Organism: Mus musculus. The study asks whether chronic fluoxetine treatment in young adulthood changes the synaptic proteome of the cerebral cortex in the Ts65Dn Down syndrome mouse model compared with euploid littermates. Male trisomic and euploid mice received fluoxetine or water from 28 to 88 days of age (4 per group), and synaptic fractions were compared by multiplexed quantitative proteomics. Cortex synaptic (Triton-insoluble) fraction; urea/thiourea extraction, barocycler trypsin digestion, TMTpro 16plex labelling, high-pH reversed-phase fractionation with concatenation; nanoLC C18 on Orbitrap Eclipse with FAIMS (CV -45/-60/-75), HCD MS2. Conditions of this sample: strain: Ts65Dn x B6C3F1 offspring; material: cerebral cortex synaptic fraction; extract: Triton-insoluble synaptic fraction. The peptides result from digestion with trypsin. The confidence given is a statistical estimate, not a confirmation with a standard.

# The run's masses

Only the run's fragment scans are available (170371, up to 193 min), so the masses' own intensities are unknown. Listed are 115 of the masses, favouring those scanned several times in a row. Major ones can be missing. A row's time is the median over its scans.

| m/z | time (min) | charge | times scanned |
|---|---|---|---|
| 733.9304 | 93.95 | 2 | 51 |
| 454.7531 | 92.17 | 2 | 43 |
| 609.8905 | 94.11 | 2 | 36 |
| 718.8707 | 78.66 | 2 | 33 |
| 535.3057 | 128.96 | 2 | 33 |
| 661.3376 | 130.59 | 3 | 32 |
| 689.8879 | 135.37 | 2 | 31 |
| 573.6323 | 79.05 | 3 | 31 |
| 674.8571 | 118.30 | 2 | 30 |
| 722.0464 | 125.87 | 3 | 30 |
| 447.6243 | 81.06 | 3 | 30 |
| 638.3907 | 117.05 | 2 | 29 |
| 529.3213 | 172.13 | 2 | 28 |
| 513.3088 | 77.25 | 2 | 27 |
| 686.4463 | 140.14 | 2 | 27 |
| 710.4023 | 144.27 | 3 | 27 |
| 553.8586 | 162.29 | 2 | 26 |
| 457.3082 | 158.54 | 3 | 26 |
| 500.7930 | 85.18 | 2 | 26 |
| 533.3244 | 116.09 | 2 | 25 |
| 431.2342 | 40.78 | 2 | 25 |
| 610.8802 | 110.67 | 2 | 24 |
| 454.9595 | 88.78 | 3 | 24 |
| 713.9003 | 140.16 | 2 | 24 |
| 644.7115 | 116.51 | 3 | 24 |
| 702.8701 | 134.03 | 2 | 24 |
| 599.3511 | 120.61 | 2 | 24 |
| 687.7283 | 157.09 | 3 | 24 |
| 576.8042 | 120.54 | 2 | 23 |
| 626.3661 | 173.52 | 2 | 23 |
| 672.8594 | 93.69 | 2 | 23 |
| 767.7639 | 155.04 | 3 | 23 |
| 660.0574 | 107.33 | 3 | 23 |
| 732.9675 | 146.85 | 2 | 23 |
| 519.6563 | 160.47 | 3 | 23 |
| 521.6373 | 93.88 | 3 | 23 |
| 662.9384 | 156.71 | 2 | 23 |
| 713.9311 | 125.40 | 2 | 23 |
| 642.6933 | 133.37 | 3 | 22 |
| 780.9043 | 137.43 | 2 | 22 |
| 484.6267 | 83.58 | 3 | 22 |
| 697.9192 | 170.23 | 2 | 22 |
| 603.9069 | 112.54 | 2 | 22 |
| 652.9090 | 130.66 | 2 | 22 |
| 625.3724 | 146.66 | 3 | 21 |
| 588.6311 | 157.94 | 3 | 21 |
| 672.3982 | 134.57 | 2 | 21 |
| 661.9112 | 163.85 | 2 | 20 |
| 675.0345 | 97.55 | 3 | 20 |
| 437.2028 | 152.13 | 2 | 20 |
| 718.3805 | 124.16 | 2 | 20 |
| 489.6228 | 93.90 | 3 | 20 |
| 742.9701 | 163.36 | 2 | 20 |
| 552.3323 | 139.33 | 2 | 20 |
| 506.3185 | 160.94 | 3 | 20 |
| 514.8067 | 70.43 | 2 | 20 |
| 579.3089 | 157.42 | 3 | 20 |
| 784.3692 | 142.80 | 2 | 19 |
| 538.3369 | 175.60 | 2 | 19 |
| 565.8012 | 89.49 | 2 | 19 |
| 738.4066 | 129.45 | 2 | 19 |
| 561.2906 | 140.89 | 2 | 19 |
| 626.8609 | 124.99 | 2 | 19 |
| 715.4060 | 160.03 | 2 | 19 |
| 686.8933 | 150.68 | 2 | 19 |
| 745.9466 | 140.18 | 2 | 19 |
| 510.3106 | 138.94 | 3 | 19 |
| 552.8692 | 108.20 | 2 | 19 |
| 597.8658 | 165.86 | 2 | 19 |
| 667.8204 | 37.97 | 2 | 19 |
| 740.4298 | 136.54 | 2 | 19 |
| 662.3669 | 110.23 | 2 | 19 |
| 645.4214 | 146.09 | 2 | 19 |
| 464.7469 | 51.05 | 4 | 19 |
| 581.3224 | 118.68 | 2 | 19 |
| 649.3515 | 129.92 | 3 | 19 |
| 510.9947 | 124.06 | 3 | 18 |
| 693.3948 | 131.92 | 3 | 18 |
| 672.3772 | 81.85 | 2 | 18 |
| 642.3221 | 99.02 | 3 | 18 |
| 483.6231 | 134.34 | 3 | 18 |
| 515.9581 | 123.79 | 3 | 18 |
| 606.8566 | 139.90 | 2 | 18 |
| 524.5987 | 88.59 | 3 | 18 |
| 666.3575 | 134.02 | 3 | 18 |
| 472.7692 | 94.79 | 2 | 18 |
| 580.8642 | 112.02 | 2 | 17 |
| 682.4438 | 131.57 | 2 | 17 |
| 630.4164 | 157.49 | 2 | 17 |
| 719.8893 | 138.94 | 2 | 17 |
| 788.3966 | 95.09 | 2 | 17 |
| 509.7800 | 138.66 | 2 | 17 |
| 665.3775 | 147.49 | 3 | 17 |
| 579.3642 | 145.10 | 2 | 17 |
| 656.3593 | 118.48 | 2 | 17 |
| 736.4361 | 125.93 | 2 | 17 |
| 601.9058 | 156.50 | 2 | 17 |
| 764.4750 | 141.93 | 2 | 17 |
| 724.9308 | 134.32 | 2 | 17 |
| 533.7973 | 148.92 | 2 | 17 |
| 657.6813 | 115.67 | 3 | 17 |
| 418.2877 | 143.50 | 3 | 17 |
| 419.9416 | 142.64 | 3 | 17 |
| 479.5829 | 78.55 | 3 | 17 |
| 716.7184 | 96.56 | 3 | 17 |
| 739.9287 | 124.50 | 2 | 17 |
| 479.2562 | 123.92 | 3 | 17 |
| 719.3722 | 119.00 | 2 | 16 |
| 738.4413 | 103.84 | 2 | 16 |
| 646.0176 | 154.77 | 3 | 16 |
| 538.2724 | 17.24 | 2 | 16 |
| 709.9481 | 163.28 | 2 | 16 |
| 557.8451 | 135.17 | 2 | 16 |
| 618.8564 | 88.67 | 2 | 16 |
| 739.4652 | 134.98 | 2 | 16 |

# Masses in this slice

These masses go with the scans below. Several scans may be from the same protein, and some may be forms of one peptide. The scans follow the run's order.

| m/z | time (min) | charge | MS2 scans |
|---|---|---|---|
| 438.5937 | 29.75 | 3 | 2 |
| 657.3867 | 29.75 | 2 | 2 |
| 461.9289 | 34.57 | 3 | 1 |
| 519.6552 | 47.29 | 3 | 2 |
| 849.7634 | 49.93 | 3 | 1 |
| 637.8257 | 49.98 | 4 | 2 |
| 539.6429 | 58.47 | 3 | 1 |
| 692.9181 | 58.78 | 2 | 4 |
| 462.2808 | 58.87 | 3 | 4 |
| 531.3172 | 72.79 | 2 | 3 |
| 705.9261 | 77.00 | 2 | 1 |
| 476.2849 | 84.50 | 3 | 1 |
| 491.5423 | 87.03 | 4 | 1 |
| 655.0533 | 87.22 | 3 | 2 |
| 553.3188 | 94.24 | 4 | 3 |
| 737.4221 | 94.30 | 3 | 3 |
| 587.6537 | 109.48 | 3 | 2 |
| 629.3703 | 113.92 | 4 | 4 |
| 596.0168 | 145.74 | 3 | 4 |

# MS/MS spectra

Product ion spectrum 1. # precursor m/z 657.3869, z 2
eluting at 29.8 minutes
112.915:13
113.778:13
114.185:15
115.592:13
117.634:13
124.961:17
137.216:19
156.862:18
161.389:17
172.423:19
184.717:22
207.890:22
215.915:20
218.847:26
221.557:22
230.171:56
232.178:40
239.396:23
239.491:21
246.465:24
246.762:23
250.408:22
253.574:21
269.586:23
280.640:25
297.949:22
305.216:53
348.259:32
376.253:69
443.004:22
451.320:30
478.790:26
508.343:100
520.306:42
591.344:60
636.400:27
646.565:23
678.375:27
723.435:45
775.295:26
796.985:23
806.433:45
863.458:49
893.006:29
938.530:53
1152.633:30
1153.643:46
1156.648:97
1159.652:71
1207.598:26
Rank 1: (+304.21)-AGSASQGK(+304.21)
Confidence: confident
Runners-up: none
Peak identities:
112.915:13 none
113.778:13 none
114.185:15 none
115.592:13 none
117.634:13 none
124.961:17 none
137.216:19 none
156.862:18 none
161.389:17 none
172.423:19 none
184.717:22 none
207.890:22 none
215.915:20 none
218.847:26 none
221.557:22 none
230.171:56 none
232.178:40 none
239.396:23 none
239.491:21 none
246.465:24 none
246.762:23 none
250.408:22 none
253.574:21 none
269.586:23 none
280.640:25 none
297.949:22 none
305.216:53 tag ion
348.259:32 a1
376.253:69 b1
443.004:22 none
451.320:30 y1
478.790:26 none
508.343:100 y2
520.306:42 b3
591.344:60 b4
636.400:27 y3
646.565:23 none
678.375:27 b5
723.435:45 y4
775.295:26 none
796.985:23 none
806.433:45 b6
863.458:49 b7
893.006:29 none
938.530:53 y7
1152.633:30 none
1153.643:46 none
1156.648:97 none
1159.652:71 none
1207.598:26 none

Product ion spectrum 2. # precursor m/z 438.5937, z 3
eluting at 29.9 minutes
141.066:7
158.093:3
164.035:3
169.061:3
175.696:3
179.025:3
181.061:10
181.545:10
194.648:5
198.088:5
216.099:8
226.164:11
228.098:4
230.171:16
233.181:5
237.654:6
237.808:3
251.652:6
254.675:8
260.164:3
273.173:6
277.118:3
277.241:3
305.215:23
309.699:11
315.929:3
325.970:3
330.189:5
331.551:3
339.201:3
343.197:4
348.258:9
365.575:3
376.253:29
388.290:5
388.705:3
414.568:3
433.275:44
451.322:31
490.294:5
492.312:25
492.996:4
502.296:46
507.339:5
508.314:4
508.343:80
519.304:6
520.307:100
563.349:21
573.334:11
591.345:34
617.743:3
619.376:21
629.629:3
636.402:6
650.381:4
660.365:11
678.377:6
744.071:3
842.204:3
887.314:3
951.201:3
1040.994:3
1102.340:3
Same neutral mass as scan 1, at another charge and at about the same time. Shared peaks include that scan's b1, b3, b4, b5, y1, y2 and y3.
Rank 1: (+304.21)-AGSASQGK(+304.21)
Confidence: confident
Runners-up: none
Peak identities:
141.066:7 none
158.093:3 none
164.035:3 none
169.061:3 none
175.696:3 none
179.025:3 none
181.061:10 none
181.545:10 none
194.648:5 none
198.088:5 internal SQ-18
216.099:8 internal SQ
226.164:11 y1^2
228.098:4 none
230.171:16 none
233.181:5 none
237.654:6 none
237.808:3 none
251.652:6 none
254.675:8 y2^2
260.164:3 none
273.173:6 none
277.118:3 none
277.241:3 none
305.215:23 tag ion
309.699:11 none
315.929:3 none
325.970:3 none
330.189:5 none
331.551:3 none
339.201:3 none
343.197:4 none
348.258:9 a1
365.575:3 none
376.253:29 b1
388.290:5 none
388.705:3 none
414.568:3 none
433.275:44 b2
451.322:31 y1
490.294:5 none
492.312:25 a3
492.996:4 none
502.296:46 b3-18
507.339:5 none
508.314:4 none
508.343:80 y2
519.304:6 none
520.307:100 b3
563.349:21 a4
573.334:11 b4-18
591.345:34 b4
617.743:3 none
619.376:21 y3-17
629.629:3 none
636.402:6 y3
650.381:4 a5
660.365:11 b5-18
678.377:6 b5
744.071:3 none
842.204:3 none
887.314:3 none
951.201:3 none
1040.994:3 none
1102.340:3 none

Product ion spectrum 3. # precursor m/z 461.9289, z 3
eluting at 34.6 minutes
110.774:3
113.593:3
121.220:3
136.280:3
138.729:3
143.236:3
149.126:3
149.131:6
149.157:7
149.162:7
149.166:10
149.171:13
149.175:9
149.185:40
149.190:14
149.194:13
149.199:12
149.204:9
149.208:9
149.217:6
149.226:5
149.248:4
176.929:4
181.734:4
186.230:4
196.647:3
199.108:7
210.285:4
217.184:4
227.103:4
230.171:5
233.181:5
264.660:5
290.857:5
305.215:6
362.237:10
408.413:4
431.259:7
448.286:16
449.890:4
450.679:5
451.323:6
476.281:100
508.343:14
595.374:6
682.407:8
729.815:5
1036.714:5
Rank 1: (+304.21)-GNPESSGK(+304.21)
Confidence: probable
Runners-up: none
Peak identities:
110.774:3 none
113.593:3 none
121.220:3 none
136.280:3 none
138.729:3 none
143.236:3 none
149.126:3 none
149.131:6 none
149.157:7 none
149.162:7 none
149.166:10 none
149.171:13 none
149.175:9 none
149.185:40 none
149.190:14 none
149.194:13 none
149.199:12 none
149.204:9 none
149.208:9 none
149.217:6 none
149.226:5 none
149.248:4 none
176.929:4 none
181.734:4 none
186.230:4 none
196.647:3 none
199.108:7 none
210.285:4 none
217.184:4 none
227.103:4 none
230.171:5 none
233.181:5 none
264.660:5 none
290.857:5 none
305.215:6 tag ion
362.237:10 b1
408.413:4 none
431.259:7 none
448.286:16 a2
449.890:4 none
450.679:5 none
451.323:6 y1
476.281:100 b2
508.343:14 y2
595.374:6 y3
682.407:8 y4
729.815:5 none
1036.714:5 none

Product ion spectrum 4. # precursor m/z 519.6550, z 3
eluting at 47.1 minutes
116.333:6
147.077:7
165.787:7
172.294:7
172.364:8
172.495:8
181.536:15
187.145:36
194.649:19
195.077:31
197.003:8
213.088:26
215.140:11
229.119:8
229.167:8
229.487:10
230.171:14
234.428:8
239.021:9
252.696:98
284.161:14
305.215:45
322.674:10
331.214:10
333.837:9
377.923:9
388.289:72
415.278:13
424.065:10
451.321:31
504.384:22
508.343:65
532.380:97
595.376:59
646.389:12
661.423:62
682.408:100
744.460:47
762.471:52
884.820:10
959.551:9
Rank 1: K(+304.21)VETISSGK(+304.21)
Confidence: probable
Runners-up: none
Peak identities:
116.333:6 none
147.077:7 none
165.787:7 none
172.294:7 none
172.364:8 none
172.495:8 none
181.536:15 none
187.145:36 internal TI-28
194.649:19 none
195.077:31 none
197.003:8 none
213.088:26 none
215.140:11 internal TI
229.119:8 internal VE
229.167:8 none
229.487:10 none
230.171:14 none
234.428:8 none
239.021:9 none
252.696:98 none
284.161:14 none
305.215:45 tag ion
322.674:10 none
331.214:10 b3^2
333.837:9 none
377.923:9 none
388.289:72 none
415.278:13 none
424.065:10 none
451.321:31 y1
504.384:22 a2
508.343:65 y2
532.380:97 b2
595.376:59 y3
646.389:12 none
661.423:62 b3
682.408:100 y4
744.460:47 b4-18
762.471:52 b4
884.820:10 none
959.551:9 none

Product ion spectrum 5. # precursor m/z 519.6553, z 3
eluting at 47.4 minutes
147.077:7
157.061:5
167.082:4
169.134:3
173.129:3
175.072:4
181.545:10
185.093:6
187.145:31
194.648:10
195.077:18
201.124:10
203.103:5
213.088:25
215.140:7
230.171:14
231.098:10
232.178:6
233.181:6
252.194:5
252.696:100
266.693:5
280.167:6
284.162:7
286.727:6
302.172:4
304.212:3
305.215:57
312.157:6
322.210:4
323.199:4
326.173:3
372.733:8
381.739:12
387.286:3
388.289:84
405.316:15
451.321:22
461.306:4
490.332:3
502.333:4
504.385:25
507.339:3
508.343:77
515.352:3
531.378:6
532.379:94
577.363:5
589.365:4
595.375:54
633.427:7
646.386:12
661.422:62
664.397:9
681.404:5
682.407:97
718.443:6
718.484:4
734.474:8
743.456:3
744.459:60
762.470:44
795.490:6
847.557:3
The same precursor as scan 4 and at about the same time. Shared peaks include that scan's b2, b3, b4, y1, y2, y3 and y4.
Rank 1: K(+304.21)VETISSGK(+304.21)
Confidence: probable
Runners-up: none
Peak identities:
147.077:7 internal SS-28
157.061:5 internal SS-18
167.082:4 none
169.134:3 none
173.129:3 internal IS-28
175.072:4 internal SS
181.545:10 none
185.093:6 none
187.145:31 internal TI-28
194.648:10 none
195.077:18 none
201.124:10 internal IS
203.103:5 internal ET-28
213.088:25 internal ET-18
215.140:7 internal TI
230.171:14 none
231.098:10 internal ET
232.178:6 none
233.181:6 none
252.194:5 none
252.696:100 none
266.693:5 b2^2
280.167:6 none
284.162:7 internal TIS-18
286.727:6 none
302.172:4 internal TIS
304.212:3 none
305.215:57 tag ion
312.157:6 none
322.210:4 b3-18^2
323.199:4 none
326.173:3 none
372.733:8 b4-18^2
381.739:12 b4^2
387.286:3 none
388.289:84 none
405.316:15 a1
451.321:22 y1
461.306:4 none
490.332:3 y2-18
502.333:4 none
504.385:25 a2
507.339:3 none
508.343:77 y2
515.352:3 b2-17
531.378:6 none
532.379:94 b2
577.363:5 y3-18
589.365:4 none
595.375:54 y3
633.427:7 a3
646.386:12 none
661.422:62 b3
664.397:9 y4-18
681.404:5 none
682.407:97 y4
718.443:6 none
718.484:4 none
734.474:8 a4
743.456:3 none
744.459:60 b4-18
762.470:44 b4
795.490:6 y5
847.557:3 none

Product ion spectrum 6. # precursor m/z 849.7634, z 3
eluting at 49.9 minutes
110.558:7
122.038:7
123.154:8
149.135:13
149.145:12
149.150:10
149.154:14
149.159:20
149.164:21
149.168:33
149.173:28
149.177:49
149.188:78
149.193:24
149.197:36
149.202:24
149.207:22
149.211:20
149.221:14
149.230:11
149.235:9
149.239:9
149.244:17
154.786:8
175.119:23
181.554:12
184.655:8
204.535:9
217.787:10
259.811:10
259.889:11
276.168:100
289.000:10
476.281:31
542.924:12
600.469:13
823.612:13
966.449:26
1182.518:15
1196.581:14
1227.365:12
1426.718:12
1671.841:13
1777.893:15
Rank 1: (+304.21)-GNPESSGK(+304.21)TDLGSSSSGDTR
Confidence: probable
Runners-up: none
Peak identities:
110.558:7 none
122.038:7 none
123.154:8 none
149.135:13 none
149.145:12 none
149.150:10 none
149.154:14 none
149.159:20 none
149.164:21 none
149.168:33 none
149.173:28 none
149.177:49 none
149.188:78 none
149.193:24 none
149.197:36 none
149.202:24 none
149.207:22 none
149.211:20 none
149.221:14 none
149.230:11 none
149.235:9 none
149.239:9 none
149.244:17 none
154.786:8 none
175.119:23 y1
181.554:12 none
184.655:8 none
204.535:9 none
217.787:10 none
259.811:10 none
259.889:11 none
276.168:100 y2
289.000:10 none
476.281:31 b2
542.924:12 none
600.469:13 none
823.612:13 none
966.449:26 y10
1182.518:15 y12
1196.581:14 none
1227.365:12 none
1426.718:12 none
1671.841:13 y14
1777.893:15 none

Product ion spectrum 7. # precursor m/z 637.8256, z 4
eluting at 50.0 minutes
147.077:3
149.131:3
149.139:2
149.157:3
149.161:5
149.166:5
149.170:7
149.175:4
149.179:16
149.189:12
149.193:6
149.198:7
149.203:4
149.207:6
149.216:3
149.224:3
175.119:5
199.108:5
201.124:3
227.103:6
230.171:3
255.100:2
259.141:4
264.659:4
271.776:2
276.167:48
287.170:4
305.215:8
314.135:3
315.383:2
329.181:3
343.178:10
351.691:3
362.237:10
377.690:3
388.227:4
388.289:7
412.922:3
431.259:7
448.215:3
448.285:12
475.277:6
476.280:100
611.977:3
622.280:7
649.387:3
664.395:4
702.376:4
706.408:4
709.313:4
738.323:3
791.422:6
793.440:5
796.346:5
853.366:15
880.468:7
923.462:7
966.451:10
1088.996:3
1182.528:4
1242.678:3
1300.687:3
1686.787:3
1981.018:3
Rank 1: (+304.21)-GNPESSGK(+304.21)TDLGSSSSGDTR selected as M+1
Confidence: confident
Runners-up: none
Peak identities:
147.077:3 none
149.131:3 none
149.139:2 none
149.157:3 none
149.161:5 none
149.166:5 none
149.170:7 none
149.175:4 none
149.179:16 none
149.189:12 none
149.193:6 none
149.198:7 none
149.203:4 none
149.207:6 none
149.216:3 none
149.224:3 none
175.119:5 y1
199.108:5 internal PE-28
201.124:3 none
227.103:6 internal PE
230.171:3 none
255.100:2 none
259.141:4 y2-17
264.659:4 none
271.776:2 none
276.167:48 y2
287.170:4 none
305.215:8 tag ion
314.135:3 internal PES
315.383:2 none
329.181:3 none
343.178:10 none
351.691:3 none
362.237:10 b1
377.690:3 none
388.227:4 none
388.289:7 none
412.922:3 none
431.259:7 none
448.215:3 y4
448.285:12 a2
475.277:6 none
476.280:100 b2
611.977:3 none
622.280:7 y6
649.387:3 internal K(+304.21)TD
664.395:4 internal SSGK(+304.21)
702.376:4 b4
706.408:4 internal GK(+304.21)TD
709.313:4 y7
738.323:3 none
791.422:6 b10^2
793.440:5 none
796.346:5 y8
853.366:15 y9
880.468:7 none
923.462:7 y16^2
966.451:10 y10
1088.996:3 none
1182.528:4 y12
1242.678:3 none
1300.687:3 none
1686.787:3 none
1981.018:3 none

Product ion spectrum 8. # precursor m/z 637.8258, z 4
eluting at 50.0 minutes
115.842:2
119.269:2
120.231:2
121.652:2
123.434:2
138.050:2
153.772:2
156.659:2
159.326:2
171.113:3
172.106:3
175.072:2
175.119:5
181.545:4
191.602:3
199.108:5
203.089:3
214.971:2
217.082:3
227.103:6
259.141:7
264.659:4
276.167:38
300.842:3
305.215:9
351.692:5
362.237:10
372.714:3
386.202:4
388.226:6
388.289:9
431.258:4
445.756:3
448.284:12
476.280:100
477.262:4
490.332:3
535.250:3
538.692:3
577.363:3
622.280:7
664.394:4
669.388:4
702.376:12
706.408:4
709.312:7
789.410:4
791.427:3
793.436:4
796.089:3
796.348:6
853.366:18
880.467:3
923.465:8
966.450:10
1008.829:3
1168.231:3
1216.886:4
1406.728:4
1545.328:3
Rank 1: (+304.21)-GNPESSGK(+304.21)TDLGSSSSGDTR selected as M+1
Confidence: confident
Runners-up: none
Peak identities:
115.842:2 none
119.269:2 none
120.231:2 none
121.652:2 none
123.434:2 none
138.050:2 none
153.772:2 none
156.659:2 none
159.326:2 none
171.113:3 internal LG
172.106:3 none
175.072:2 internal SS
175.119:5 y1
181.545:4 none
191.602:3 none
199.108:5 internal PE-28
203.089:3 none
214.971:2 none
217.082:3 internal ES
227.103:6 internal PE
259.141:7 y2-17
264.659:4 none
276.167:38 y2
300.842:3 none
305.215:9 tag ion
351.692:5 none
362.237:10 b1
372.714:3 none
386.202:4 none
388.226:6 none
388.289:9 none
431.258:4 none
445.756:3 none
448.284:12 a2
476.280:100 b2
477.262:4 none
490.332:3 internal GK(+304.21)
535.250:3 y5
538.692:3 none
577.363:3 internal SGK(+304.21)
622.280:7 y6
664.394:4 internal SSGK(+304.21)
669.388:4 none
702.376:12 b4
706.408:4 internal GK(+304.21)TD
709.312:7 y7
789.410:4 b5
791.427:3 b10^2
793.436:4 none
796.089:3 none
796.348:6 y8
853.366:18 y9
880.467:3 none
923.465:8 y16^2
966.450:10 y10
1008.829:3 none
1168.231:3 none
1216.886:4 none
1406.728:4 none
1545.328:3 none

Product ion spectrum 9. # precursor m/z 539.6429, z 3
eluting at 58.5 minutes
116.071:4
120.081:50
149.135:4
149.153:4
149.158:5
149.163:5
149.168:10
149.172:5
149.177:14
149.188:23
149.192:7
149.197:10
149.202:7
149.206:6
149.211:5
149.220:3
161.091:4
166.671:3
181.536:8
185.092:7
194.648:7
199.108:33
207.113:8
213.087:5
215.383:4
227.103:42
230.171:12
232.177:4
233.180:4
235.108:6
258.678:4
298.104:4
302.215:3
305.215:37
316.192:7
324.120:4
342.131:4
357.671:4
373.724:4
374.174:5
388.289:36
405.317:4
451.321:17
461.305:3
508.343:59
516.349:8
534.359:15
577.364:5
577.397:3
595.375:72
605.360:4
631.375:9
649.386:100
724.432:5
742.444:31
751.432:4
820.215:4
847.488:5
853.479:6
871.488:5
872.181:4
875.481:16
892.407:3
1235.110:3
Rank 1: K(+304.21)TDPEFSGK(+304.21)
Confidence: probable
Runners-up: (+304.21)-KTDPEFSGK(+304.21) (unlikely)
Peak identities (best match):
116.071:4 none
120.081:50 imm. F
149.135:4 none
149.153:4 none
149.158:5 none
149.163:5 none
149.168:10 none
149.172:5 none
149.177:14 none
149.188:23 none
149.192:7 none
149.197:10 none
149.202:7 none
149.206:6 none
149.211:5 none
149.220:3 none
161.091:4 none
166.671:3 none
181.536:8 none
185.092:7 internal DP-28
194.648:7 none
199.108:33 internal PE-28
207.113:8 internal FS-28
213.087:5 internal DP
215.383:4 none
227.103:42 internal PE
230.171:12 none
232.177:4 none
233.180:4 none
235.108:6 internal FS
258.678:4 b2-18^2
298.104:4 none
302.215:3 none
305.215:37 tag ion
316.192:7 b3-18^2
324.120:4 internal DPE-18
342.131:4 internal DPE
357.671:4 none
373.724:4 b4^2
374.174:5 internal PEF
388.289:36 none
405.317:4 a1
451.321:17 y1
461.305:3 none
508.343:59 y2
516.349:8 b2-18
534.359:15 b2
577.364:5 y3-18
577.397:3 none
595.375:72 y3
605.360:4 none
631.375:9 b3-18
649.386:100 b3
724.432:5 y4-18
742.444:31 y4
751.432:4 none
820.215:4 none
847.488:5 a5
853.479:6 y5-18
871.488:5 y5
872.181:4 none
875.481:16 b5
892.407:3 none
1235.110:3 none

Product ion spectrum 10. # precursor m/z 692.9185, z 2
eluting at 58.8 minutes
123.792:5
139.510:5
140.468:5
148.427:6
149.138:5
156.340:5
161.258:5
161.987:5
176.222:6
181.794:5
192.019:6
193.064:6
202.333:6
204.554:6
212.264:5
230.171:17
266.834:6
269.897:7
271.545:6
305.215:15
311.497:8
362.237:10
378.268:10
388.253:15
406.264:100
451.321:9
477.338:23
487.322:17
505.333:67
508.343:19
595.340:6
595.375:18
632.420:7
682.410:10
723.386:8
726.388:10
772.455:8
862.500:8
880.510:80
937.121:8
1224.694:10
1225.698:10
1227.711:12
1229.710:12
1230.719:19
Rank 1: (+304.21)-TVPTSSGK(+304.21)
Confidence: confident
Runners-up: none
Peak identities:
123.792:5 none
139.510:5 none
140.468:5 none
148.427:6 none
149.138:5 none
156.340:5 none
161.258:5 none
161.987:5 none
176.222:6 none
181.794:5 none
192.019:6 none
193.064:6 none
202.333:6 none
204.554:6 none
212.264:5 none
230.171:17 none
266.834:6 none
269.897:7 none
271.545:6 none
305.215:15 tag ion
311.497:8 none
362.237:10 none
378.268:10 a1
388.253:15 none
406.264:100 b1
451.321:9 y1
477.338:23 a2
487.322:17 b2-18
505.333:67 b2
508.343:19 y2
595.340:6 none
595.375:18 y3
632.420:7 none
682.410:10 y4
723.386:8 none
726.388:10 none
772.455:8 b5-18
862.500:8 y6-18
880.510:80 y6
937.121:8 none
1224.694:10 none
1225.698:10 none
1227.711:12 none
1229.710:12 none
1230.719:19 none

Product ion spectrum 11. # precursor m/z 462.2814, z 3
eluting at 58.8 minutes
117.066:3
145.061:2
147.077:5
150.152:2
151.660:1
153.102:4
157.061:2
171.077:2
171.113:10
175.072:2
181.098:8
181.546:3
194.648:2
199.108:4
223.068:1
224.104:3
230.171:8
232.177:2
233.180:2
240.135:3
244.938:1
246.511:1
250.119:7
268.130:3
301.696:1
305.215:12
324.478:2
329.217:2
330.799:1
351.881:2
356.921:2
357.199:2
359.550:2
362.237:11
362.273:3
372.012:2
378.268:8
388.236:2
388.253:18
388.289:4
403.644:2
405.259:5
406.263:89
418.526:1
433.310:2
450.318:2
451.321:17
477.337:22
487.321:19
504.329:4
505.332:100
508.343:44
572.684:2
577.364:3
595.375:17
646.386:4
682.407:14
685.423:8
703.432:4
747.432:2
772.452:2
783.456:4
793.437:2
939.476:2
The same neutral mass as scan 10, at another charge and at about the same time. Shared peaks include that scan's b1, b2, y1, y2, y3 and y4.
Rank 1: (+304.21)-TVPTSSGK(+304.21)
Confidence: confident
Runners-up: none
Peak identities:
117.066:3 internal SG-28
145.061:2 internal SG
147.077:5 internal SS-28
150.152:2 none
151.660:1 none
153.102:4 none
157.061:2 internal SS-18
171.077:2 none
171.113:10 internal PT-28
175.072:2 internal SS
181.098:8 internal PT-18
181.546:3 none
194.648:2 none
199.108:4 internal PT
223.068:1 none
224.104:3 none
230.171:8 none
232.177:2 none
233.180:2 none
240.135:3 none
244.938:1 none
246.511:1 none
250.119:7 none
268.130:3 none
301.696:1 none
305.215:12 tag ion
324.478:2 none
329.217:2 none
330.799:1 none
351.881:2 none
356.921:2 none
357.199:2 none
359.550:2 none
362.237:11 none
362.273:3 none
372.012:2 none
378.268:8 a1
388.236:2 none
388.253:18 none
388.289:4 none
403.644:2 none
405.259:5 none
406.263:89 b1
418.526:1 none
433.310:2 y1-18
450.318:2 none
451.321:17 y1
477.337:22 a2
487.321:19 b2-18
504.329:4 none
505.332:100 b2
508.343:44 y2
572.684:2 none
577.364:3 y3-18
595.375:17 y3
646.386:4 none
682.407:14 y4
685.423:8 b4-18
703.432:4 b4
747.432:2 none
772.452:2 b5-18
783.456:4 y5
793.437:2 none
939.476:2 none

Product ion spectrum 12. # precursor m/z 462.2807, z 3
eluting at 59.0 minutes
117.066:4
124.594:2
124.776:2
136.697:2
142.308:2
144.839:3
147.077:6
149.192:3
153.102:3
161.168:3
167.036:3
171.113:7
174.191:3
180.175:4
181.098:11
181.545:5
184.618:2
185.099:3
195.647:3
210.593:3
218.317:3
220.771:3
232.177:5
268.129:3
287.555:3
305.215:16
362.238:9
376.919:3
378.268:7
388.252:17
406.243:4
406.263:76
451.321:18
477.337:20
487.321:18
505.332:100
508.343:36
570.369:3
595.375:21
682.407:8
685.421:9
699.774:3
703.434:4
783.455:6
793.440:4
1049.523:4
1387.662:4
Same precursor as scan 11 and at about the same time. Recurring here: that scan's b1, b2, b4, y1, y2, y3, y4 and y5.
Rank 1: (+304.21)-TVPTSSGK(+304.21)
Confidence: confident
Runners-up: none
Peak identities:
117.066:4 none
124.594:2 none
124.776:2 none
136.697:2 none
142.308:2 none
144.839:3 none
147.077:6 none
149.192:3 none
153.102:3 none
161.168:3 none
167.036:3 none
171.113:7 none
174.191:3 none
180.175:4 none
181.098:11 none
181.545:5 none
184.618:2 none
185.099:3 none
195.647:3 none
210.593:3 none
218.317:3 none
220.771:3 none
232.177:5 none
268.129:3 none
287.555:3 none
305.215:16 tag ion
362.238:9 none
376.919:3 none
378.268:7 a1
388.252:17 none
406.243:4 none
406.263:76 b1
451.321:18 y1
477.337:20 a2
487.321:18 b2-18
505.332:100 b2
508.343:36 y2
570.369:3 none
595.375:21 y3
682.407:8 y4
685.421:9 b4-18
699.774:3 none
703.434:4 b4
783.455:6 y5
793.440:4 none
1049.523:4 none
1387.662:4 none

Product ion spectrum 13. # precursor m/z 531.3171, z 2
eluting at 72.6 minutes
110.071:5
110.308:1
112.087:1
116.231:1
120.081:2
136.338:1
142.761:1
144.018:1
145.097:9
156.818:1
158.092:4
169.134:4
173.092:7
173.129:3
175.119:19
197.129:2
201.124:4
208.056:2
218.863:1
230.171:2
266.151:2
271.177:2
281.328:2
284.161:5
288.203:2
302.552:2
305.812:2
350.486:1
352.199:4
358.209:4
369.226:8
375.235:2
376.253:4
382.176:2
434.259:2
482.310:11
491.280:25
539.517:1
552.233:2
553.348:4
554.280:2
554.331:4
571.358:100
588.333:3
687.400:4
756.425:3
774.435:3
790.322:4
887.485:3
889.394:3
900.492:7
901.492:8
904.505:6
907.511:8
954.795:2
Rank 1: (+304.21)-ADPVSLR
Confidence: confident
Runners-up: none
Peak identities:
110.071:5 none
110.308:1 none
112.087:1 imm. R-17
116.231:1 none
120.081:2 none
136.338:1 none
142.761:1 none
144.018:1 none
145.097:9 none
156.818:1 none
158.092:4 y1-17
169.134:4 internal PV-28
173.092:7 none
173.129:3 internal SL-28
175.119:19 y1
197.129:2 internal PV
201.124:4 internal SL
208.056:2 none
218.863:1 none
230.171:2 none
266.151:2 internal PVS-18
271.177:2 y2-17
281.328:2 none
284.161:5 internal PVS
288.203:2 y2
302.552:2 none
305.812:2 none
350.486:1 none
352.199:4 none
358.209:4 y3-17
369.226:8 none
375.235:2 y3
376.253:4 b1
382.176:2 none
434.259:2 none
482.310:11 none
491.280:25 b2
539.517:1 none
552.233:2 none
553.348:4 y5-18
554.280:2 none
554.331:4 y5-17
571.358:100 y5
588.333:3 b3
687.400:4 b4
756.425:3 b5-18
774.435:3 b5
790.322:4 none
887.485:3 none
889.394:3 none
900.492:7 none
901.492:8 none
904.505:6 none
907.511:8 none
954.795:2 none

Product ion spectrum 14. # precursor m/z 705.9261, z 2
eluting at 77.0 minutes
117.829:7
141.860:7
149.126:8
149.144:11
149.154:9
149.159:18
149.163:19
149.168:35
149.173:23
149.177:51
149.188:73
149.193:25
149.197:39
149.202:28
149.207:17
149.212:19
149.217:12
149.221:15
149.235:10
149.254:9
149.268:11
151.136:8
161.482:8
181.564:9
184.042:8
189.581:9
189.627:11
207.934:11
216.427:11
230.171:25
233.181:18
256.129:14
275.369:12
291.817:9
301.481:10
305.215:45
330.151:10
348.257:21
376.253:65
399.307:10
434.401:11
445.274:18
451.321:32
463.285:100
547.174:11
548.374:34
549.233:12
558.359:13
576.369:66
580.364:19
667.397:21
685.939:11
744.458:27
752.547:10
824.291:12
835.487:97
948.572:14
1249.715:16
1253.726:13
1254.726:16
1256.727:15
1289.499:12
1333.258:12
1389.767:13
Rank 1: (+304.21)-ASLPASEK(+304.21)
Confidence: confident
Runners-up: none
Peak identities:
117.829:7 none
141.860:7 none
149.126:8 none
149.144:11 none
149.154:9 none
149.159:18 none
149.163:19 none
149.168:35 none
149.173:23 none
149.177:51 none
149.188:73 none
149.193:25 none
149.197:39 none
149.202:28 none
149.207:17 none
149.212:19 none
149.217:12 none
149.221:15 none
149.235:10 none
149.254:9 none
149.268:11 none
151.136:8 none
161.482:8 none
181.564:9 none
184.042:8 none
189.581:9 none
189.627:11 none
207.934:11 none
216.427:11 none
230.171:25 none
233.181:18 none
256.129:14 internal PAS
275.369:12 none
291.817:9 none
301.481:10 none
305.215:45 tag ion
330.151:10 none
348.257:21 a1
376.253:65 b1
399.307:10 none
434.401:11 none
445.274:18 b2-18
451.321:32 y1
463.285:100 b2
547.174:11 none
548.374:34 a3
549.233:12 none
558.359:13 b3-18
576.369:66 b3
580.364:19 y2
667.397:21 y3
685.939:11 none
744.458:27 b5
752.547:10 none
824.291:12 none
835.487:97 y5
948.572:14 y6
1249.715:16 none
1253.726:13 none
1254.726:16 none
1256.727:15 none
1289.499:12 none
1333.258:12 none
1389.767:13 none

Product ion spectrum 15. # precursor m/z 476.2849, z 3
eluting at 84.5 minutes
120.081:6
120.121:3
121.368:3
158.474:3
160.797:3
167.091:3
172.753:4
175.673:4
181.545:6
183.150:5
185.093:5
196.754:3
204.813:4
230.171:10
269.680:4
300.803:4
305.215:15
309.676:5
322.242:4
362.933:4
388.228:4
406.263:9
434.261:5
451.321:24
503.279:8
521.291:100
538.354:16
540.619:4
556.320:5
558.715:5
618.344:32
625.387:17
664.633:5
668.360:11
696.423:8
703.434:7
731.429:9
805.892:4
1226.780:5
Rank 1: (+304.21)-TDPLASSK(+304.21)
Confidence: confident
Runners-up: none
Peak identities:
120.081:6 none
120.121:3 none
121.368:3 none
158.474:3 none
160.797:3 none
167.091:3 none
172.753:4 none
175.673:4 none
181.545:6 none
183.150:5 none
185.093:5 none
196.754:3 none
204.813:4 none
230.171:10 none
269.680:4 y2^2
300.803:4 none
305.215:15 tag ion
309.676:5 none
322.242:4 none
362.933:4 none
388.228:4 none
406.263:9 b1
434.261:5 none
451.321:24 y1
503.279:8 b2-18
521.291:100 b2
538.354:16 y2
540.619:4 none
556.320:5 none
558.715:5 none
618.344:32 b3
625.387:17 y3
664.633:5 none
668.360:11 none
696.423:8 y4
703.434:7 a4
731.429:9 b4
805.892:4 none
1226.780:5 none

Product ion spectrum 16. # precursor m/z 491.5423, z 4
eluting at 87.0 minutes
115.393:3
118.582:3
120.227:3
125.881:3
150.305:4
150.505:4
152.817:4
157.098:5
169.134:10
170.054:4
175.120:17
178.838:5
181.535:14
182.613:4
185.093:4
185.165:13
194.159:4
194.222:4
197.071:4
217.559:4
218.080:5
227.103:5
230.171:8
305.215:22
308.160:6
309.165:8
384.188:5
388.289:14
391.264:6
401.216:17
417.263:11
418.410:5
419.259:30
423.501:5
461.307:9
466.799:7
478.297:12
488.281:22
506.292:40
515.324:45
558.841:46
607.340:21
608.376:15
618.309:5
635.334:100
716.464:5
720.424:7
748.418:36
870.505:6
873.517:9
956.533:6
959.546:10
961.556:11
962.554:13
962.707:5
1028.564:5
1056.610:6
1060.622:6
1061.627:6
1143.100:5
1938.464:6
Rank 1: (+304.21)-NSELVSPVK(+304.21)PER
Confidence: confident
Runners-up: none
Peak identities:
115.393:3 none
118.582:3 none
120.227:3 none
125.881:3 none
150.305:4 none
150.505:4 none
152.817:4 none
157.098:5 internal SP-28
169.134:10 none
170.054:4 none
175.120:17 y1
178.838:5 none
181.535:14 none
182.613:4 none
185.093:4 internal SP
185.165:13 none
194.159:4 none
194.222:4 none
197.071:4 none
217.559:4 none
218.080:5 none
227.103:5 internal PE
230.171:8 none
305.215:22 tag ion
308.160:6 none
309.165:8 none
384.188:5 y3-17
388.289:14 none
391.264:6 a1
401.216:17 y3
417.263:11 y4^2
418.410:5 none
419.259:30 b1
423.501:5 none
461.307:9 none
466.799:7 y5^2
478.297:12 a2
488.281:22 b2-18
506.292:40 b2
515.324:45 y6^2
558.841:46 y7^2
607.340:21 a3
608.376:15 y8^2
618.309:5 b3-17
635.334:100 b3
716.464:5 internal SPVK(+304.21)
720.424:7 a4
748.418:36 b4
870.505:6 none
873.517:9 none
956.533:6 none
959.546:10 none
961.556:11 none
962.554:13 none
962.707:5 none
1028.564:5 none
1056.610:6 none
1060.622:6 none
1061.627:6 none
1143.100:5 none
1938.464:6 none

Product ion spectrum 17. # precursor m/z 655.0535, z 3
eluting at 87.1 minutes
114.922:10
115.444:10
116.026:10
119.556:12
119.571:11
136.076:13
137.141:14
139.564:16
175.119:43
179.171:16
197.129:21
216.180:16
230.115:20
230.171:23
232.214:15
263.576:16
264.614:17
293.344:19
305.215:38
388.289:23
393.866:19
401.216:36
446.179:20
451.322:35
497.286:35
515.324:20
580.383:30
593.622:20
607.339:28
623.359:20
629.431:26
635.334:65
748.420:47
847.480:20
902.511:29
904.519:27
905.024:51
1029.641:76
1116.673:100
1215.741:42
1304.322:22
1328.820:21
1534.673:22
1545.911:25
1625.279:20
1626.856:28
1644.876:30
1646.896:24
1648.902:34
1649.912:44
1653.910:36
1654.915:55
The same neutral mass as scan 16, at another charge and at about the same time. Recurring here: scan 16's b3, b4, y1, y3 and y6^2.
Rank 1: (+304.21)-NSELVSPVK(+304.21)PER
Confidence: confident
Runners-up: none
Peak identities:
114.922:10 none
115.444:10 none
116.026:10 none
119.556:12 none
119.571:11 none
136.076:13 none
137.141:14 none
139.564:16 none
175.119:43 y1
179.171:16 none
197.129:21 none
216.180:16 none
230.115:20 none
230.171:23 none
232.214:15 none
263.576:16 none
264.614:17 none
293.344:19 none
305.215:38 tag ion
388.289:23 none
393.866:19 none
401.216:36 y3
446.179:20 none
451.322:35 none
497.286:35 none
515.324:20 y6^2
580.383:30 none
593.622:20 none
607.339:28 a3
623.359:20 none
629.431:26 internal PVK(+304.21)
635.334:65 b3
748.420:47 b4
847.480:20 b5
902.511:29 none
904.519:27 none
905.024:51 none
1029.641:76 y6
1116.673:100 y7
1215.741:42 y8
1304.322:22 none
1328.820:21 y9
1534.673:22 none
1545.911:25 b9-17
1625.279:20 none
1626.856:28 none
1644.876:30 none
1646.896:24 none
1648.902:34 none
1649.912:44 none
1653.910:36 none
1654.915:55 none

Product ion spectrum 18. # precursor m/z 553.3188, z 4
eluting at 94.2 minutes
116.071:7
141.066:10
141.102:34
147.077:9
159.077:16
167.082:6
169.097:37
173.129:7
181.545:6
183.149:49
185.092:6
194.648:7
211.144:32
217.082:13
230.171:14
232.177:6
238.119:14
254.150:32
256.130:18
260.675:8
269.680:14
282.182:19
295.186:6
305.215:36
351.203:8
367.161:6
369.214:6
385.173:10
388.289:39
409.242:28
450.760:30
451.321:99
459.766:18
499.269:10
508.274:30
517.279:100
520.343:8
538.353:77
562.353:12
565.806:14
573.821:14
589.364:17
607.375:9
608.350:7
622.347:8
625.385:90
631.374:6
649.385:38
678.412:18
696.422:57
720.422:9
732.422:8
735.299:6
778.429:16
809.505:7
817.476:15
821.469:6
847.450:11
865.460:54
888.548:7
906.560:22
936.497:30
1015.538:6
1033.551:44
Compared with scan 15, the neutral mass is about 783.41 Da heavier. Recurring here: that scan's y1, y2, y2^2, y3 and y4.
Rank 1: ASLPASEK(+304.21)TDPLASSK(+304.21)
Confidence: confident
Runners-up: none
Peak identities:
116.071:7 none
141.066:10 b2-18
141.102:34 none
147.077:9 none
159.077:16 b2
167.082:6 none
169.097:37 none
173.129:7 none
181.545:6 none
183.149:49 none
185.092:6 none
194.648:7 none
211.144:32 none
217.082:13 none
230.171:14 none
232.177:6 none
238.119:14 internal PAS-18
254.150:32 b3-18
256.130:18 internal PAS
260.675:8 y2-18^2
269.680:14 y2^2
282.182:19 internal LPA
295.186:6 none
305.215:36 tag ion
351.203:8 b4-18
367.161:6 none
369.214:6 b4
385.173:10 internal PASE
388.289:39 none
409.242:28 none
450.760:30 none
451.321:99 y1
459.766:18 none
499.269:10 none
508.274:30 none
517.279:100 none
520.343:8 y2-18
538.353:77 y2
562.353:12 none
565.806:14 none
573.821:14 none
589.364:17 none
607.375:9 y3-18
608.350:7 none
622.347:8 none
625.385:90 y3
631.374:6 internal SEK(+304.21)-18
649.385:38 internal SEK(+304.21)
678.412:18 y4-18
696.422:57 y4
720.422:9 internal ASEK(+304.21)
732.422:8 none
735.299:6 none
778.429:16 internal EK(+304.21)TD
809.505:7 y5
817.476:15 internal PASEK(+304.21)
821.469:6 none
847.450:11 none
865.460:54 none
888.548:7 y6-18
906.560:22 y6
936.497:30 none
1015.538:6 none
1033.551:44 none

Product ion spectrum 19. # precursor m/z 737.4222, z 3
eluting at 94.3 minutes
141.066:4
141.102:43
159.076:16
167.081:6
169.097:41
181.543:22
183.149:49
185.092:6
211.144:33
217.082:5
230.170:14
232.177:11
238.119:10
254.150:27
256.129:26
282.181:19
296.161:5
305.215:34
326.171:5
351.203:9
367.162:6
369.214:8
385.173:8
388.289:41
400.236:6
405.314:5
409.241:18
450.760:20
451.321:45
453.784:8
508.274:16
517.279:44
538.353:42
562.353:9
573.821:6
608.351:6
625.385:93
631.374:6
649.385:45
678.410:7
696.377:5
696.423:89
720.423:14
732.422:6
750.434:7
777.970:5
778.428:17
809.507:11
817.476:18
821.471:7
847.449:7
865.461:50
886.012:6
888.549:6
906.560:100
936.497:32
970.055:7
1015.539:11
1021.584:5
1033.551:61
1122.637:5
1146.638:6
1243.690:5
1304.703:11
The same neutral mass as scan 18, at another charge and at about the same time. Shared peaks include scan 18's b2, b4, y1, y2, y3, y4, y5 and y6.
Rank 1: ASLPASEK(+304.21)TDPLASSK(+304.21)
Confidence: confident
Runners-up: none
Peak identities:
141.066:4 b2-18
141.102:43 none
159.076:16 b2
167.081:6 none
169.097:41 none
181.543:22 none
183.149:49 none
185.092:6 none
211.144:33 none
217.082:5 none
230.170:14 none
232.177:11 none
238.119:10 internal PAS-18
254.150:27 b3-18
256.129:26 internal PAS
282.181:19 internal LPA
296.161:5 none
305.215:34 tag ion
326.171:5 internal DPL
351.203:9 b4-18
367.162:6 none
369.214:8 b4
385.173:8 internal PASE
388.289:41 none
400.236:6 none
405.314:5 none
409.241:18 none
450.760:20 none
451.321:45 y1
453.784:8 y6^2
508.274:16 none
517.279:44 none
538.353:42 y2
562.353:9 none
573.821:6 none
608.351:6 none
625.385:93 y3
631.374:6 internal SEK(+304.21)-18
649.385:45 internal SEK(+304.21)
678.410:7 y4-18
696.377:5 none
696.423:89 y4
720.423:14 internal ASEK(+304.21)
732.422:6 none
750.434:7 internal SEK(+304.21)T
777.970:5 y9^2
778.428:17 internal EK(+304.21)TD
809.507:11 y5
817.476:18 internal PASEK(+304.21)
821.471:7 none
847.449:7 none
865.461:50 none
886.012:6 y11^2
888.549:6 y6-18
906.560:100 y6
936.497:32 none
970.055:7 y13^2
1015.539:11 none
1021.584:5 y7
1033.551:61 none
1122.637:5 y8
1146.638:6 none
1243.690:5 none
1304.703:11 b10

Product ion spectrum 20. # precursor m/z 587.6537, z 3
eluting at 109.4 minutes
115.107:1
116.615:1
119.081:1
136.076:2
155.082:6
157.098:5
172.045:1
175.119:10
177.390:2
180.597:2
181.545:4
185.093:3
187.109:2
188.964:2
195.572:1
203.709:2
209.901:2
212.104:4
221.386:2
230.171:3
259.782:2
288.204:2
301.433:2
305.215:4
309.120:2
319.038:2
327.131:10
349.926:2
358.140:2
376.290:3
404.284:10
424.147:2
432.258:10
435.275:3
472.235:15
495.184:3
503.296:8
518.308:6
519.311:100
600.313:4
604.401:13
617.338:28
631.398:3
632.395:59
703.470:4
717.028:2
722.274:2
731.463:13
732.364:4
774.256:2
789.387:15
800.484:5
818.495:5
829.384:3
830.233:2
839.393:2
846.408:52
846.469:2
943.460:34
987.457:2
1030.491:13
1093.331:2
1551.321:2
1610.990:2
Rank 1: (+304.21)-VDIVSPGGDNAGSLR
Confidence: confident
Runners-up: none
Peak identities:
115.107:1 none
116.615:1 none
119.081:1 none
136.076:2 none
155.082:6 internal PG
157.098:5 internal SP-28
172.045:1 none
175.119:10 y1
177.390:2 none
180.597:2 none
181.545:4 none
185.093:3 internal SP
187.109:2 internal VS
188.964:2 none
195.572:1 none
203.709:2 none
209.901:2 none
212.104:4 internal PGG
221.386:2 none
230.171:3 none
259.782:2 none
288.204:2 y2
301.433:2 none
305.215:4 tag ion
309.120:2 none
319.038:2 none
327.131:10 internal PGGD
349.926:2 none
358.140:2 none
376.290:3 a1
404.284:10 b1
424.147:2 none
432.258:10 y4
435.275:3 none
472.235:15 y10^2
495.184:3 none
503.296:8 y5
518.308:6 none
519.311:100 b2
600.313:4 y6-17
604.401:13 a3
617.338:28 y6
631.398:3 none
632.395:59 b3
703.470:4 a4
717.028:2 none
722.274:2 none
731.463:13 b4
732.364:4 y7
774.256:2 none
789.387:15 y8
800.484:5 b5-18
818.495:5 b5
829.384:3 y9-17
830.233:2 none
839.393:2 none
846.408:52 y9
846.469:2 none
943.460:34 y10
987.457:2 none
1030.491:13 y11
1093.331:2 none
1551.321:2 none
1610.990:2 none

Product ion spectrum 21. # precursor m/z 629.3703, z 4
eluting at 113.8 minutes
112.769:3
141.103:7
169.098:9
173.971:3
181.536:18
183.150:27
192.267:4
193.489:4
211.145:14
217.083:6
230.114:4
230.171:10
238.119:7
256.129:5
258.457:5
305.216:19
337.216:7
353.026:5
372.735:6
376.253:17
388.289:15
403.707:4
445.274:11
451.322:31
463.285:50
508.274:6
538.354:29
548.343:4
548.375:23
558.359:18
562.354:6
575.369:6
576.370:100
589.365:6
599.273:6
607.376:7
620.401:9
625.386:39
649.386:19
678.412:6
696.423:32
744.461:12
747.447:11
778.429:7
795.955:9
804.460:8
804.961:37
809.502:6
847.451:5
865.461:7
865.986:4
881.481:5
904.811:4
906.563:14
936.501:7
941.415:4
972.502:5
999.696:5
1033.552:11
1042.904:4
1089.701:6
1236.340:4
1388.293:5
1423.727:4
Against scan 18, the neutral mass is about 304.21 Da heavier. The peaks in common include scan 18's y1, y2, y3, y4, y5 and y6. Shifted by that mass: that scan's b2 to 463.29.
Rank 1: (+304.21)-ASLPASEK(+304.21)TDPLASSK(+304.21)
Confidence: confident
Runners-up: none
Peak identities:
112.769:3 none
141.103:7 internal PA-28
169.098:9 internal PA
173.971:3 none
181.536:18 none
183.150:27 internal LP-28
192.267:4 none
193.489:4 none
211.145:14 internal LP
217.083:6 internal SE
230.114:4 none
230.171:10 none
238.119:7 internal PAS-18
256.129:5 internal PAS
258.457:5 none
305.216:19 tag ion
337.216:7 none
353.026:5 none
372.735:6 none
376.253:17 b1
388.289:15 none
403.707:4 none
445.274:11 b2-18
451.322:31 y1
463.285:50 b2
508.274:6 none
538.354:29 y2
548.343:4 none
548.375:23 a3
558.359:18 b3-18
562.354:6 internal EK(+304.21)
575.369:6 none
576.370:100 b3
589.365:6 none
599.273:6 none
607.376:7 y3-18
620.401:9 none
625.386:39 y3
649.386:19 internal SEK(+304.21)
678.412:6 y4-18
696.423:32 y4
744.461:12 b5
747.447:11 b9^2
778.429:7 internal EK(+304.21)TD
795.955:9 b10-18^2
804.460:8 none
804.961:37 b10^2
809.502:6 y5
847.451:5 none
865.461:7 none
865.986:4 none
881.481:5 none
904.811:4 none
906.563:14 y6
936.501:7 none
941.415:4 none
972.502:5 none
999.696:5 none
1033.552:11 none
1042.904:4 none
1089.701:6 none
1236.340:4 none
1388.293:5 none
1423.727:4 none

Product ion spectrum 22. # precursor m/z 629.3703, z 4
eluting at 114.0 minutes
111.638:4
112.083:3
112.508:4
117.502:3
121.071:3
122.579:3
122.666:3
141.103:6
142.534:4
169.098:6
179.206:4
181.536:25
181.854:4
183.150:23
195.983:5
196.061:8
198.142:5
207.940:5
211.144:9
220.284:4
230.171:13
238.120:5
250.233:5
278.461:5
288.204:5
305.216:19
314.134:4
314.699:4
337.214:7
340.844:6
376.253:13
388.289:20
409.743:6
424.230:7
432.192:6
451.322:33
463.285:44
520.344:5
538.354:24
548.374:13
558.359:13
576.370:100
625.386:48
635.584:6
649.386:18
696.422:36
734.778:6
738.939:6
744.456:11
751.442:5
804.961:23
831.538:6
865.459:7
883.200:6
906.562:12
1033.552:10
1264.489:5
The same precursor as scan 21 and at about the same time. Shared peaks include scan 21's b3, b5, b10^2, y1, y2, y3, y4 and y6.
Rank 1: (+304.21)-ASLPASEK(+304.21)TDPLASSK(+304.21)
Confidence: confident
Runners-up: none
Peak identities:
111.638:4 none
112.083:3 none
112.508:4 none
117.502:3 none
121.071:3 none
122.579:3 none
122.666:3 none
141.103:6 internal PA-28
142.534:4 none
169.098:6 internal PA
179.206:4 none
181.536:25 none
181.854:4 none
183.150:23 internal LP-28
195.983:5 none
196.061:8 none
198.142:5 none
207.940:5 none
211.144:9 internal LP
220.284:4 none
230.171:13 none
238.120:5 none
250.233:5 none
278.461:5 none
288.204:5 none
305.216:19 tag ion
314.134:4 internal TDP
314.699:4 none
337.214:7 none
340.844:6 none
376.253:13 b1
388.289:20 none
409.743:6 none
424.230:7 none
432.192:6 none
451.322:33 y1
463.285:44 b2
520.344:5 y2-18
538.354:24 y2
548.374:13 a3
558.359:13 b3-18
576.370:100 b3
625.386:48 y3
635.584:6 none
649.386:18 internal SEK(+304.21)
696.422:36 y4
734.778:6 none
738.939:6 b9-17^2
744.456:11 b5
751.442:5 none
804.961:23 b10^2
831.538:6 none
865.459:7 none
883.200:6 none
906.562:12 y6
1033.552:10 none
1264.489:5 none

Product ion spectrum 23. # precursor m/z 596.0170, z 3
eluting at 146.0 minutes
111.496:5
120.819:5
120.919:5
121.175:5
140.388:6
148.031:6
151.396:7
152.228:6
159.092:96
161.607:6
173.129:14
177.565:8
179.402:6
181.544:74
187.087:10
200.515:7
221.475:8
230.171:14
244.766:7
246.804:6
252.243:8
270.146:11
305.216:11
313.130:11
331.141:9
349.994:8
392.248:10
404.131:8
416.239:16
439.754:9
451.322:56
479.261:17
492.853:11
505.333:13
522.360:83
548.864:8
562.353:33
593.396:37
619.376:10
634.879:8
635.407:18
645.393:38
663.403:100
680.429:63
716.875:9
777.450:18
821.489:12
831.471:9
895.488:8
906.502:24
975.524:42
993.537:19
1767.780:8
Rank 1: (+304.21)-SLGTWGSLSAAK(+304.21)
Confidence: confident
Runners-up: none
Peak identities:
111.496:5 none
120.819:5 none
120.919:5 none
121.175:5 none
140.388:6 none
148.031:6 none
151.396:7 none
152.228:6 none
159.092:96 imm. W
161.607:6 none
173.129:14 none
177.565:8 none
179.402:6 none
181.544:74 none
187.087:10 none
200.515:7 none
221.475:8 none
230.171:14 none
244.766:7 none
246.804:6 none
252.243:8 none
270.146:11 none
305.216:11 tag ion
313.130:11 internal WGS-18
331.141:9 internal WGS
349.994:8 none
392.248:10 b1
404.131:8 none
416.239:16 none
439.754:9 none
451.322:56 y1
479.261:17 none
492.853:11 none
505.333:13 b2
522.360:83 y2
548.864:8 none
562.353:33 b3
593.396:37 y3
619.376:10 none
634.879:8 none
635.407:18 a4
645.393:38 b4-18
663.403:100 b4
680.429:63 y4
716.875:9 none
777.450:18 none
821.489:12 none
831.471:9 b5-18
895.488:8 none
906.502:24 b6
975.524:42 b7-18
993.537:19 b7
1767.780:8 none

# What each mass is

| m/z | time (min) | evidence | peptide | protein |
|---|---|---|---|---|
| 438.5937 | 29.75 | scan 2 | (+304.21)-AGSASQGK(+304.21) | Gprin1 |
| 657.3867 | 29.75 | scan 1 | (+304.21)-AGSASQGK(+304.21) | Gprin1 |
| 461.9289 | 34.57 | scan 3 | (+304.21)-GNPESSGK(+304.21) | Gprin1 |
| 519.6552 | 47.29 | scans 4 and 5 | K(+304.21)VETISSGK(+304.21) | Gprin1 |
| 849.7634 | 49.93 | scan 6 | (+304.21)-GNPESSGK(+304.21)TDLGSSSSGDTR | Gprin1 |
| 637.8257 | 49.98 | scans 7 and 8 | (+304.21)-GNPESSGK(+304.21)TDLGSSSSGDTR selected as M+1 | Gprin1 |
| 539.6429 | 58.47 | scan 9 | K(+304.21)TDPEFSGK(+304.21) (site uncertain) | Gprin1 |
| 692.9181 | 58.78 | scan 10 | (+304.21)-TVPTSSGK(+304.21) | Gprin1 |
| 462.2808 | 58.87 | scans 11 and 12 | (+304.21)-TVPTSSGK(+304.21) | Gprin1 |
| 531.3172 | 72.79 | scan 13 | (+304.21)-ADPVSLR | Gprin1 |
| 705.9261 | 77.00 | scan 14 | (+304.21)-ASLPASEK(+304.21) | Gprin1 |
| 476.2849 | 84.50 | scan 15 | (+304.21)-TDPLASSK(+304.21) | Gprin1 |
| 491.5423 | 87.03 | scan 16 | (+304.21)-NSELVSPVK(+304.21)PER | Gprin1 |
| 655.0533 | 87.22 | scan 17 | (+304.21)-NSELVSPVK(+304.21)PER | Gprin1 |
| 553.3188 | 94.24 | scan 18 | ASLPASEK(+304.21)TDPLASSK(+304.21) | Gprin1 |
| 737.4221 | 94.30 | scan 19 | ASLPASEK(+304.21)TDPLASSK(+304.21) | Gprin1 |
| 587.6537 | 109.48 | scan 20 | (+304.21)-VDIVSPGGDNAGSLR | Gprin1 |
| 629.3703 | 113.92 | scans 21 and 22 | (+304.21)-ASLPASEK(+304.21)TDPLASSK(+304.21) | Gprin1 |
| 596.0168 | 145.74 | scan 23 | (+304.21)-SLGTWGSLSAAK(+304.21) | Gprin1 |

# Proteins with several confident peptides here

- Scans 1, 2, 3, 4, 5, 6, 7, 8, 9, 10, 11, 12, 13, 14, 15, 16, 17, 18, 19, 20, 21, 22 and 23: 13 peptides of G protein-regulated inducer of neurite outgrowth 1 (Gprin1, Q3UNH4). These scans cover residues 178-201, 246-254, 357-375, 420-451, 467-490 and 507-514 of its 932 residues.